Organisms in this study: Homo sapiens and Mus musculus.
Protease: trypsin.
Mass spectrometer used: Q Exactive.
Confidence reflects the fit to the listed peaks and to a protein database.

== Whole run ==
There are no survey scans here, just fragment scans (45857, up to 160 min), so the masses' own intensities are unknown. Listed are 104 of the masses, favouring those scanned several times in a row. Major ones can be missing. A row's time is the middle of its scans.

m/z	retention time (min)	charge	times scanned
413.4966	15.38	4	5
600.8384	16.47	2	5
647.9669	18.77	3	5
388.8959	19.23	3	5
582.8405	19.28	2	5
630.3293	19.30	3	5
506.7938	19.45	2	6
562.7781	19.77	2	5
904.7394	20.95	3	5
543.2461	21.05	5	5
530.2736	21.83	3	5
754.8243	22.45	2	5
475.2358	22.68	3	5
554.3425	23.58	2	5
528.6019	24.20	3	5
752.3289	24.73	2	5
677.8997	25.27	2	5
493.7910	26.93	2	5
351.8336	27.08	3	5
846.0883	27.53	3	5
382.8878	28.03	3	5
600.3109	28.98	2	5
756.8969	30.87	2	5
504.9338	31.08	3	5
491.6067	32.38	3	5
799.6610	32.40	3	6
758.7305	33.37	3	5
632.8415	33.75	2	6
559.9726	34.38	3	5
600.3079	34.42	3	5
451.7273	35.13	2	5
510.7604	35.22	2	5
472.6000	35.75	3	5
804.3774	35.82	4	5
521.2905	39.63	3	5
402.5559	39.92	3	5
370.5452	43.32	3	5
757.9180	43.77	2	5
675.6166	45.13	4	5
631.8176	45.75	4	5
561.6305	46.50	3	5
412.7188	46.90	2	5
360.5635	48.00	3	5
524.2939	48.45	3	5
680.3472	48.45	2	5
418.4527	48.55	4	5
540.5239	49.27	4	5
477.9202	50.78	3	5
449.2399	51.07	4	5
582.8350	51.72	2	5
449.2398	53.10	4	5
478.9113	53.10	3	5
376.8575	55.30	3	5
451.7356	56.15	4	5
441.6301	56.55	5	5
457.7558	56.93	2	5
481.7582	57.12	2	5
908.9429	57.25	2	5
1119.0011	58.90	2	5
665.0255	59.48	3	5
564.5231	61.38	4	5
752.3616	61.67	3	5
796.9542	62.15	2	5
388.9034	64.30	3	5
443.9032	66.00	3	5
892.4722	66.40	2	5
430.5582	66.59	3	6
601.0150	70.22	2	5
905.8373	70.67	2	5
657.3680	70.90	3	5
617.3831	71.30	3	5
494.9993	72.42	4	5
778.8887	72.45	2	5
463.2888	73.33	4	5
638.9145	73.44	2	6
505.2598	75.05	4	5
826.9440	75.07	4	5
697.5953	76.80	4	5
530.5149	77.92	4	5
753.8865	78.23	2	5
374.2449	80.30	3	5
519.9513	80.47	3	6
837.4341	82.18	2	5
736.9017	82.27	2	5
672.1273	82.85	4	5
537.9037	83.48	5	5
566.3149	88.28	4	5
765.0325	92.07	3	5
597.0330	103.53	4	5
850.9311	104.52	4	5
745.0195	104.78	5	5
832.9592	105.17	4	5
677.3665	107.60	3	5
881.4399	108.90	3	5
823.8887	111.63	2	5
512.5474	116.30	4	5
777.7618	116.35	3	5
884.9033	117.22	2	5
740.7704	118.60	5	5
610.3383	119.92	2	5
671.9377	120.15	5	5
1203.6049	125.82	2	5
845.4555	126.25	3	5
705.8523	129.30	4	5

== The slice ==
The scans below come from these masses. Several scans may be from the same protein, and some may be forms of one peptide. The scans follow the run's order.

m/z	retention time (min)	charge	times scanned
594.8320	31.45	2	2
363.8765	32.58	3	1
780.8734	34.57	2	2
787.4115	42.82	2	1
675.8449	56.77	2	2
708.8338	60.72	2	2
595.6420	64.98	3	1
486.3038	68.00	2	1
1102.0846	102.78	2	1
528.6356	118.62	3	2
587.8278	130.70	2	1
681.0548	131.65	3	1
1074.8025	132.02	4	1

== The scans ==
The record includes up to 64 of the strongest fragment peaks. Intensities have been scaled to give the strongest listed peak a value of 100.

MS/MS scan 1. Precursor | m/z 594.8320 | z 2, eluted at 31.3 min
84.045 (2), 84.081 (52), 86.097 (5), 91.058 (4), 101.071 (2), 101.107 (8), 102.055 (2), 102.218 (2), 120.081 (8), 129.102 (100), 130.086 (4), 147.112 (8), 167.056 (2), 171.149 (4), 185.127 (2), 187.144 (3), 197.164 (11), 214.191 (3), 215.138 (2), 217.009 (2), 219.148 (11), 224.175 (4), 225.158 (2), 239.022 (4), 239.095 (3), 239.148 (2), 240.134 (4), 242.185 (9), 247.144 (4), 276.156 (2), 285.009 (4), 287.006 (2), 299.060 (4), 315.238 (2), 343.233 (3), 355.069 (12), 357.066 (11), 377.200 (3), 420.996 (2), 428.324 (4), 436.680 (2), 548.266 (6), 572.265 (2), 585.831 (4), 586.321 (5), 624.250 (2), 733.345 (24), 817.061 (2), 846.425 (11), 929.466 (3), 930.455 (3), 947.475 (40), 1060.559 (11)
Ions assigned: y1 at 147.11 | y2 at 276.16 | y3 at 377.20 | y5 at 548.27 | y7 at 733.35 | y8 at 846.43 | y9 at 947.48 | y10 at 1060.56 | b2 at 242.19 | b3 at 343.23 | y1-H2O at 129.10 | y1-NH3 at 130.09 | y9-H2O at 929.47 | y9-NH3 at 930.46 | b2-H2O at 224.18 | b2-NH3 at 225.16 | a1 at 101.11 | a2 at 214.19 | a3 at 315.24 | precursor-H2O++ at 585.83 | precursor-NH3++ at 586.32 | imm E-H2O at 84.05 | imm K-NH3 at 84.08 | imm L/I at 86.10 | imm Q at 101.07 | imm E at 102.06
Sequences that fit:
1. KITIGQGNTEK | 99%
Source protein: Monofunctional C1-tetrahydrofolate synthase, mitochondrial (MTHFD1L, Q6UB35)

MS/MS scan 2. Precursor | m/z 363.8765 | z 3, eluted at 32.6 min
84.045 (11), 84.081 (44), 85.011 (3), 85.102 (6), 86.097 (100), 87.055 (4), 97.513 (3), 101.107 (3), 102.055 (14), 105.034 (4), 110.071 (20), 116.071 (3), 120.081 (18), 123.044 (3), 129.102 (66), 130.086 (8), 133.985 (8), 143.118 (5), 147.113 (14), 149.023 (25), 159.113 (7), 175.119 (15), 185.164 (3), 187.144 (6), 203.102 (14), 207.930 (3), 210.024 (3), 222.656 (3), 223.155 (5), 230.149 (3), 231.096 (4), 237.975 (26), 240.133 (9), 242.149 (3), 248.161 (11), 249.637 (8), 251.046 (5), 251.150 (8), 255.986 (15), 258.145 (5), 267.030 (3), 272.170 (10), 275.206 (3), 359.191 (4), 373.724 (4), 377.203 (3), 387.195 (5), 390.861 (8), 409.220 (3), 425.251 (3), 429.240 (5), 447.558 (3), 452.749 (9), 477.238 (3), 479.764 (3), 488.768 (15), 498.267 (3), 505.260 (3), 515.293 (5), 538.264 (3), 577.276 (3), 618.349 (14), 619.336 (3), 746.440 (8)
Ions assigned: y1 at 147.11 | y2 at 248.16 | y3 at 377.20 | y4 at 505.26 | y5 at 618.35 | y6 at 746.44 | y6++ at 373.72 | y8++ at 488.77 | y1-H2O at 129.10 | y1-NH3 at 130.09 | y2-H2O at 230.15 | y2-NH3++ at 116.07 | y3-H2O at 359.19 | y7-H2O++ at 429.24 | y8-H2O++ at 479.76 | a2 at 187.14 | imm E-H2O at 84.05 | imm K-NH3 at 84.08 | imm L/I at 86.10 | imm K at 101.11 | imm E at 102.06
Sequences that fit:
1. LTEKLQETK | 99%
Source protein: Protein FAM210A (FAM210A, Q96ND0)

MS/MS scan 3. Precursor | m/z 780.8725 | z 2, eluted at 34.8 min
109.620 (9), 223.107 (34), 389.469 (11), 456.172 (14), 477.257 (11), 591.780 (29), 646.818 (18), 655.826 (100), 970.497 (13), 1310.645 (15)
Ions assigned: y8 at 970.50 | y11 at 1310.65 | y11++ at 655.83 | y11-H2O++ at 646.82 | a2 at 223.11 | internal-PQDD at 456.17
Sequences that fit:
1. SYPQDDHSNLTRK | 60%
Source protein: Phenylalanine--tRNA ligase, mitochondrial (FARS2, O95363), if the peptide is right

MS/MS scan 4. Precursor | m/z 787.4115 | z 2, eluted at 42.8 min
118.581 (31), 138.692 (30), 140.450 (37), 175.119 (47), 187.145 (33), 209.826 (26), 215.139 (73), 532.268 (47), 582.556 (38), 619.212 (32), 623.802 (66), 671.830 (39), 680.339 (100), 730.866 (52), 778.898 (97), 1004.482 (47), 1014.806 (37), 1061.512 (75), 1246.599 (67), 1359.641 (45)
Ions assigned: y1 at 175.12 | y4 at 532.27 | y8 at 1004.48 | y9 at 1061.51 | y11 at 1246.60 | y11++ at 623.80 | y12++ at 680.34 | y13++ at 730.87 | b2 at 215.14 | y12-NH3++ at 671.83 | a2 at 187.15 | precursor-NH3++ at 778.90
Sequences that fit:
1. ITIGQGNTEKGHYR | 99%
Source protein: Monofunctional C1-tetrahydrofolate synthase, mitochondrial (MTHFD1L, Q6UB35)

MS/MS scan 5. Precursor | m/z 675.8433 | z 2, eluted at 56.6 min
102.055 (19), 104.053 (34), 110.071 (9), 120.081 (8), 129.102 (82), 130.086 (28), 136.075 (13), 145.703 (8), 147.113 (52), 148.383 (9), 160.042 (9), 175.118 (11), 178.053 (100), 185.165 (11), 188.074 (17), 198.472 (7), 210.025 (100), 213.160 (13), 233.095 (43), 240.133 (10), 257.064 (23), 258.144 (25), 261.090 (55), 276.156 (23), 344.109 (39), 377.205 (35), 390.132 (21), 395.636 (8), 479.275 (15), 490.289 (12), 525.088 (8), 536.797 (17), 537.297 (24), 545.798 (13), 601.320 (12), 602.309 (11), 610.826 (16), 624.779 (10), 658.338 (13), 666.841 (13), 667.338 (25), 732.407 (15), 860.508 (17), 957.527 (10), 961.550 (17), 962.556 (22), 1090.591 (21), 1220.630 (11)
Ions assigned: y1 at 147.11 | y2 at 276.16 | y3 at 377.21 | y4 at 490.29 | y6 at 732.41 | y7 at 860.51 | y8 at 961.55 | y9 at 1090.59 | y9++ at 545.80 | b2 at 261.09 | b3 at 390.13 | y1-H2O at 129.10 | y1-NH3 at 130.09 | y2-H2O at 258.14 | y9-H2O++ at 536.80 | y9-NH3++ at 537.30 | y10-H2O++ at 601.32 | a2 at 233.10 | precursor-H2O++ at 666.84 | precursor-NH3++ at 667.34 | imm E at 102.06 | imm M at 104.05
Sequences that fit:
1. MEETKELITEK | 99%
Source protein: Protein FAM210A (FAM210A, Q96ND0)

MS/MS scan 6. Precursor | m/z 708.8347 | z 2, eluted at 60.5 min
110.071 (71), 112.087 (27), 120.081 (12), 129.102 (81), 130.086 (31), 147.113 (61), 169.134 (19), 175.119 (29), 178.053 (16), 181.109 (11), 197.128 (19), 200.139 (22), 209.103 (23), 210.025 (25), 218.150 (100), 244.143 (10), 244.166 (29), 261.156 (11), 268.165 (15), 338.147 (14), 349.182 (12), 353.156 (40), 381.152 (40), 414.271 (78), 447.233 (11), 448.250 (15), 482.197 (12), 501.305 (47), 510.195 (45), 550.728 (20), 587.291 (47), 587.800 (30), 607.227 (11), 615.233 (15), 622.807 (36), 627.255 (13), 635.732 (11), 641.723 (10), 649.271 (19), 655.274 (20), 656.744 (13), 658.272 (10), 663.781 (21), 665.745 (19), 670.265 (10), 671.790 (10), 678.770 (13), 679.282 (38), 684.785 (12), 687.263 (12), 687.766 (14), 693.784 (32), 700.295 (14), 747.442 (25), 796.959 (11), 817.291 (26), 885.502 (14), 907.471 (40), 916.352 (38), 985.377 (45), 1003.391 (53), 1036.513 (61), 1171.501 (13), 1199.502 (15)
Ions assigned: y1 at 147.11 | y2 at 218.15 | y4 at 414.27 | y5 at 501.31 | y7 at 747.44 | y8 at 907.47 | y9 at 1036.51 | y10++ at 587.29 | y11++ at 622.81 | b4 at 381.15 | b5 at 510.20 | b7 at 817.29 | b8 at 916.35 | b9 at 1003.39 | b10++ at 550.73 | y1-H2O at 129.10 | y1-NH3 at 130.09 | y2-H2O at 200.14 | b9-H2O at 985.38 | a4 at 353.16 | a5 at 482.20 | internal-PV-CO at 169.13 | internal-AH-CO at 181.11 | internal-PV at 197.13 | internal-AH at 209.10 | internal-PVA at 268.17 | internal-AHE at 338.15 | imm H at 110.07 | imm F at 120.08
Sequences that fit:
1. GDAHEC[Carbamidomethyl]FVSPVAK | 99%
Source protein: Monofunctional C1-tetrahydrofolate synthase, mitochondrial (MTHFD1L, Q6UB35)

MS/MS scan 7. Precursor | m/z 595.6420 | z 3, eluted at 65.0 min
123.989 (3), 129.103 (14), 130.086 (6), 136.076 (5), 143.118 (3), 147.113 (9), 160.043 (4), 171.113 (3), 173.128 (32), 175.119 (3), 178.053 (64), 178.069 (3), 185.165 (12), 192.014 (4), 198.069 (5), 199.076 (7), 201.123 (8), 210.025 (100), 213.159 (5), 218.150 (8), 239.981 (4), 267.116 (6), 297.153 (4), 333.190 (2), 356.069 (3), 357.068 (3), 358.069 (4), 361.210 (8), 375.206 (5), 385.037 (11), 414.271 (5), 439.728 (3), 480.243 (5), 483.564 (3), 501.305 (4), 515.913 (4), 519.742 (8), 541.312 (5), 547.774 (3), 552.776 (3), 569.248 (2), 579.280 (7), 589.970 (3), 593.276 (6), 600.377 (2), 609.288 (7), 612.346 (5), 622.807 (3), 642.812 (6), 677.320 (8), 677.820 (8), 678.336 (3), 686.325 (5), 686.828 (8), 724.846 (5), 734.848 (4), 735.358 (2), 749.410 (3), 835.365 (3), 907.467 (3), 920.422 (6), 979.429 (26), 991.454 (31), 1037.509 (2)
Against scan 6, the neutral mass is about 368.25 Da heavier. The peaks in common include scan 6's y1, y2, y4, y5, y8 and y11++. Moved by the same mass, divided by the ion's charge: scan 6's b4 to 749.41 (b7 here), b10++ to 734.85 (b13++ here).
Ions assigned: y1 at 147.11 | y2 at 218.15 | y4 at 414.27 | y5 at 501.31 | y6 at 600.38 | y8 at 907.47 | y11++ at 622.81 | b2 at 213.16 | b5 at 541.31 | b6 at 612.35 | b7 at 749.41 | b7++ at 375.21 | b8++ at 439.73 | b9++ at 519.74 | b10++ at 593.28 | b11++ at 642.81 | b12++ at 686.33 | b13++ at 734.85 | y1-H2O at 129.10 | y1-NH3 at 130.09 | y2-NH3 at 201.12 | b12-H2O++ at 677.32 | b12-NH3++ at 677.82 | a2 at 185.17 | precursor-NH3+++ at 589.97
Sequences that fit:
1. LVRGDAHEC[Carbamidomethyl]FVSPVAK | 99%
Source protein: Monofunctional C1-tetrahydrofolate synthase, mitochondrial (MTHFD1L, Q6UB35)

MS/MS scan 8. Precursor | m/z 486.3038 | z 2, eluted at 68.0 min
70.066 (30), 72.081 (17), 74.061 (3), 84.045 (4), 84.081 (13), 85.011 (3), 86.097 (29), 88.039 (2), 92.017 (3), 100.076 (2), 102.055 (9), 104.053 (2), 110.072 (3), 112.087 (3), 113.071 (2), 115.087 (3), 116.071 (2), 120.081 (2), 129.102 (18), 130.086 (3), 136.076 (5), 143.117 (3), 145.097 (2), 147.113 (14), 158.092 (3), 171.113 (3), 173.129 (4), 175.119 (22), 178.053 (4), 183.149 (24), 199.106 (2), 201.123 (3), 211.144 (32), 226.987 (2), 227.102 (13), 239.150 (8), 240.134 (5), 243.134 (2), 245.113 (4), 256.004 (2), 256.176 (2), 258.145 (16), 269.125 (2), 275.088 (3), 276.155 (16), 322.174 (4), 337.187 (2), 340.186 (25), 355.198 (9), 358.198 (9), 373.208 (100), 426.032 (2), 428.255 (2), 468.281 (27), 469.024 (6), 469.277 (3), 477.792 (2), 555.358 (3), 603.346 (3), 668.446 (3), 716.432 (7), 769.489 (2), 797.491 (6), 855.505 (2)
Ions assigned: y1 at 175.12 | y5 at 603.35 | y6 at 716.43 | b2 at 256.18 | b5 at 555.36 | b6 at 668.45 | b7 at 797.49 | y1-NH3 at 158.09 | y7-NH3 at 855.51 | y7-NH3++ at 428.26 | b2-NH3 at 239.15 | a7 at 769.49 | precursor-NH3++ at 477.79 | imm V at 72.08 | imm E-H2O at 84.05 | imm L/I at 86.10 | imm E at 102.06 | imm R-NH3 at 112.09
Sequences that fit:
1. VRLSVLER | 99%
Source protein: Monofunctional C1-tetrahydrofolate synthase, mitochondrial (MTHFD1L, Q6UB35)

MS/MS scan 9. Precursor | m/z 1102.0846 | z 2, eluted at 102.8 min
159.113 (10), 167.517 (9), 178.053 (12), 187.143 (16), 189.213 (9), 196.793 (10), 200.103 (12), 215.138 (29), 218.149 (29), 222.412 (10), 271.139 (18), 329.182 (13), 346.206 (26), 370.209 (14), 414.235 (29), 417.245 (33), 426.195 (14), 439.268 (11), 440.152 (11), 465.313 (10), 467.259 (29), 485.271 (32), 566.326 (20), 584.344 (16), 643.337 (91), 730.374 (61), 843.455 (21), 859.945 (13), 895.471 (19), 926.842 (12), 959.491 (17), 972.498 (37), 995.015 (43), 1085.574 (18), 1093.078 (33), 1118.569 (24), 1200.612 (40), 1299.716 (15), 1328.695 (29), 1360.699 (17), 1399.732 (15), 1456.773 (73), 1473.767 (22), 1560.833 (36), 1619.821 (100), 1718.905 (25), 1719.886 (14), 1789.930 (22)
Ions assigned: y2 at 218.15 | y3 at 346.21 | y4 at 417.25 | y6 at 643.34 | y7 at 730.37 | y8 at 843.46 | y9 at 972.50 | y10 at 1085.57 | y11 at 1200.61 | y12 at 1328.70 | y13 at 1399.73 | y14 at 1456.77 | y15 at 1619.82 | y16 at 1718.91 | y16++ at 859.95 | y17 at 1789.93 | y17++ at 895.47 | y18++ at 959.49 | y19++ at 995.02 | b2 at 215.14 | b4 at 414.24 | b5 at 485.27 | b6 at 584.34 | b11 at 1118.57 | b13 at 1360.70 | b14 at 1473.77 | b15 at 1560.83 | y3-NH3 at 329.18 | b5-H2O at 467.26 | b6-H2O at 566.33 | a2 at 187.14 | precursor-H2O++ at 1093.08 | internal-AQ at 200.10 | internal-AQA at 271.14 | internal-AQAV at 370.21 | internal-PEAQ at 426.20
Sequences that fit:
1. TIAQAVYGAKDIELSPEAQAK | 99%
Source protein: Monofunctional C1-tetrahydrofolate synthase, mitochondrial (MTHFD1L, Q6UB35)

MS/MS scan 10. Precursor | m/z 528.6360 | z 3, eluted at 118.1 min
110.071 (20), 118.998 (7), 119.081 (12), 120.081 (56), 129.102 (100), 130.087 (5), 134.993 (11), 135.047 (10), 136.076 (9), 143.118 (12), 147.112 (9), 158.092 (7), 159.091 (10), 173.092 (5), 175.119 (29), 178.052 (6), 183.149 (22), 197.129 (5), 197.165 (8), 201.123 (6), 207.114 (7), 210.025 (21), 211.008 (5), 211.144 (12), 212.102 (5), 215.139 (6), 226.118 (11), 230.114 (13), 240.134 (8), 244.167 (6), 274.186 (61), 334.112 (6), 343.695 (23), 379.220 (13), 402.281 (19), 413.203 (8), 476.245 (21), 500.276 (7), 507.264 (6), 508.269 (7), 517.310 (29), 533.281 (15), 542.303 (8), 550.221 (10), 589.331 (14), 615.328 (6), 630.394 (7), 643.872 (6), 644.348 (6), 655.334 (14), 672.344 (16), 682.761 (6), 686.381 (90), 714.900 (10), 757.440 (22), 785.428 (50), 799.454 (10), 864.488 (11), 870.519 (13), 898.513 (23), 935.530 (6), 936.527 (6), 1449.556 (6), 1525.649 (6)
Ions assigned: y1 at 175.12 | y2 at 274.19 | y4 at 476.25 | y5 at 589.33 | y6 at 686.38 | y6++ at 343.70 | b6 at 672.34 | b7 at 785.43 | b8 at 898.51 | y1-NH3 at 158.09 | y4-NH3++ at 230.11 | b5-H2O at 507.26 | a2 at 129.10 | a6 at 644.35 | a8 at 870.52 | internal-LP-CO at 183.15 | internal-VP at 197.13 | internal-IS at 201.12 | internal-LP at 211.14 | internal-PISD at 413.20 | imm F at 120.08
Sequences that fit:
1. GVPRDFILPISDVR | 99%
Source protein: Monofunctional C1-tetrahydrofolate synthase, mitochondrial (MTHFD1L, Q6UB35)

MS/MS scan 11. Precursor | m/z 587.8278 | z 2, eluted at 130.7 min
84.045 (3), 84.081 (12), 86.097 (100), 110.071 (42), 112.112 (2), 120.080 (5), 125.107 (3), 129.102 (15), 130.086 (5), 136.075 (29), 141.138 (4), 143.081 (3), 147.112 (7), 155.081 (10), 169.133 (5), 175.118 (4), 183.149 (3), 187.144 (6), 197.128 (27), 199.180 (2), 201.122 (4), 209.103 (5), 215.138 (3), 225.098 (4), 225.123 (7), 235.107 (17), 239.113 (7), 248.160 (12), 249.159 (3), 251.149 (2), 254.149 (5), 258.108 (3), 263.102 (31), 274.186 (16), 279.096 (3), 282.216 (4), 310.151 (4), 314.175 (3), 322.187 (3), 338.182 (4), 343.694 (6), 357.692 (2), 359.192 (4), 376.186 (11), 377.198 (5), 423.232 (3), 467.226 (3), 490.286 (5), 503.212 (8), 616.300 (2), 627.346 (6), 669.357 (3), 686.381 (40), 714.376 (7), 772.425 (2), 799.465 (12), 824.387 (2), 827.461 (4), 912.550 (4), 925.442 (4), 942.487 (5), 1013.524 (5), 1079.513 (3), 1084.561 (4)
Compared with scan 10, the neutral mass is about 409.25 Da lighter. Shared peaks include that scan's y1, y2, y6 and y6++. Shifted by that mass: scan 10's b6 to 263.10 (b2 here), b7 to 376.19 (b3 here).
Ions assigned: y1 at 175.12 | y2 at 274.19 | y6 at 686.38 | y6++ at 343.69 | y7 at 799.47 | y8 at 912.55 | b2 at 263.10 | b3 at 376.19 | y6-NH3 at 669.36 | a2 at 235.11 | internal-IS at 201.12 | imm L/I at 86.10 | imm F at 120.08
Sequences that fit:
1. DFILPISDVR | 98%
Source protein: Monofunctional C1-tetrahydrofolate synthase, mitochondrial (MTHFD1L, Q6UB35)

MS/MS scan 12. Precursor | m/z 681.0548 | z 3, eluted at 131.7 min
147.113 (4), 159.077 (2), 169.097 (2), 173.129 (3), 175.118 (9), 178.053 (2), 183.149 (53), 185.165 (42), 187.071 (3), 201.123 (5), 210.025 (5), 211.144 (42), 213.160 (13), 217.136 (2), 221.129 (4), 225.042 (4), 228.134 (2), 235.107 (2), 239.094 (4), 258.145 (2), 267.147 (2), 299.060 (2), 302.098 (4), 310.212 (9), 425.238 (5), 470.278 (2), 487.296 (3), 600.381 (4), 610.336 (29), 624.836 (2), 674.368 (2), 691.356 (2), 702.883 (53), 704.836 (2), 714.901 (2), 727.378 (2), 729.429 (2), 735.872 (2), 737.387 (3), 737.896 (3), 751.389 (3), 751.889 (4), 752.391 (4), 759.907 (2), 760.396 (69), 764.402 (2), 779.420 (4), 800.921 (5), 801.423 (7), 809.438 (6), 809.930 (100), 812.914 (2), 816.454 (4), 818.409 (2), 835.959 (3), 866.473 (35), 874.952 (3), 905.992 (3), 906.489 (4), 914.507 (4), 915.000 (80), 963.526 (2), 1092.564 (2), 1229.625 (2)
Ions assigned: y1 at 175.12 | y4 at 487.30 | y5 at 600.38 | y6 at 729.43 | y7 at 816.45 | y8 at 963.53 | y9 at 1092.56 | y10++ at 624.84 | y11++ at 674.37 | y12++ at 702.88 | y13++ at 760.40 | y14++ at 809.93 | y15++ at 866.47 | y16++ at 915.00 | y16+++ at 610.34 | b2 at 213.16 | b3 at 310.21 | y4-NH3 at 470.28 | y13-H2O++ at 751.39 | y13-NH3++ at 751.89 | y14-H2O++ at 800.92 | y14-NH3++ at 801.42 | y16-H2O++ at 905.99 | y16-NH3++ at 906.49 | a2 at 185.17 | internal-PL-CO at 183.15 | internal-PL at 211.14 | internal-FS at 235.11 | internal-PLVN[Deamidated] at 425.24 | y13-NH3++ isotope at 752.39
Sequences that fit:
1. LVPLVN[Deamidated]GVREFSEIQLAR | 99%
Source protein: Monofunctional C1-tetrahydrofolate synthase, mitochondrial (MTHFD1L, Q6UB35)

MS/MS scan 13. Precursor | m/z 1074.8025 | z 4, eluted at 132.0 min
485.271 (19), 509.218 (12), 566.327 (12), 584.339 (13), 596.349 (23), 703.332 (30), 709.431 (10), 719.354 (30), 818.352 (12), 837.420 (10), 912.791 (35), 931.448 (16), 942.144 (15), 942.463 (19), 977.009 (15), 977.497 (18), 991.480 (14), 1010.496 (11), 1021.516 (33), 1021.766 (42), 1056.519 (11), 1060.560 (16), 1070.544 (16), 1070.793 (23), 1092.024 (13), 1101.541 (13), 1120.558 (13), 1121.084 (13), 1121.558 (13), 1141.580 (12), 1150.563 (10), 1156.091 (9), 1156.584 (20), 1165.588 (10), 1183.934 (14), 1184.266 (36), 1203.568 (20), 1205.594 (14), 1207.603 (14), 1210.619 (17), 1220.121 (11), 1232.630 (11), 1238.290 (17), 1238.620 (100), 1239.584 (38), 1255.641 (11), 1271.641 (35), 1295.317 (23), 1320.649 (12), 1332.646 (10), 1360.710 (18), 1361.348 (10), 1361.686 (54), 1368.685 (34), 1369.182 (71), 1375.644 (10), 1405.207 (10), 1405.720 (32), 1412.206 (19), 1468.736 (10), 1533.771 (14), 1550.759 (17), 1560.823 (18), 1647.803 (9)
Compared with scan 9, this peptide measures about 2093.03 Da heavier. Shared peaks include scan 9's b5, b6, b13 and b15.
Ions assigned: y4 at 509.22 | y6 at 719.35 | y10 at 1150.56 | y11 at 1207.60 | y16++ at 942.46 | y18++ at 1056.52 | y19++ at 1120.56 | y20++ at 1156.09 | y21++ at 1220.12 | y22++ at 1255.64 | y22+++ at 837.42 | y24++ at 1368.69 | y24+++ at 912.79 | y25++ at 1412.21 | y26++ at 1468.74 | y32+++ at 1183.93 | y33+++ at 1238.29 | y37+++ at 1361.35 | b5 at 485.27 | b6 at 584.34 | b13 at 1360.71 | b15 at 1560.82 | y17-NH3++ at 991.48 | b6-H2O at 566.33 | b11-NH3 at 1101.54 | precursor-NH3++++ at 1070.54 | precursor-NH3++++ isotope at 1070.79 | y20++ isotope at 1156.58 | y32+++ isotope at 1184.27 | y24++ isotope at 1369.18
Sequences that fit:
1. TIAQAVYGAKDIELSPEAQAKIDRYTQQGFGNLPIC[Carbamidomethyl]MAK | 90%
Source protein: Monofunctional C1-tetrahydrofolate synthase, mitochondrial (MTHFD1L, Q6UB35)

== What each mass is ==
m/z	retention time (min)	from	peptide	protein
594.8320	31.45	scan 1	KITIGQGNTEK	MTHFD1L
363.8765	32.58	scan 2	LTEKLQETK	FAM210A
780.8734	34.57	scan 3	SYPQDDHSNLTRK (uncertain)	FARS2, if the peptide is right
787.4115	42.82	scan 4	ITIGQGNTEKGHYR	MTHFD1L
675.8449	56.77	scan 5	MEETKELITEK	FAM210A
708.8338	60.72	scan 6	GDAHEC[Carbamidomethyl]FVSPVAK	MTHFD1L
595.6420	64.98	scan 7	LVRGDAHEC[Carbamidomethyl]FVSPVAK	MTHFD1L
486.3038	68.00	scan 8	VRLSVLER	MTHFD1L
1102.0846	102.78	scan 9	TIAQAVYGAKDIELSPEAQAK	MTHFD1L
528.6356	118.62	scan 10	GVPRDFILPISDVR	MTHFD1L
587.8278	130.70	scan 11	DFILPISDVR	MTHFD1L
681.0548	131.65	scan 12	LVPLVN[Deamidated]GVREFSEIQLAR	MTHFD1L
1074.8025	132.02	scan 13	TIAQAVYGAKDIELSPEAQAKIDRYTQQGFGNLPIC[Carbamidomethyl]MAK	MTHFD1L

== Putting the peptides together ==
- Scans 1, 4, 6, 7, 8, 9, 10, 11, 12 and 13: 10 peptides of Monofunctional C1-tetrahydrofolate synthase, mitochondrial (MTHFD1L, Q6UB35). These scans cover residues 190-205, 398-405, 522-539, 586-600, 871-909 and 922-935 of its 978 residues.
- Scans 2 and 5: 2 peptides of Protein FAM210A (FAM210A, Q96ND0). These scans cover residues 236-246 and 254-262 of its 272 residues.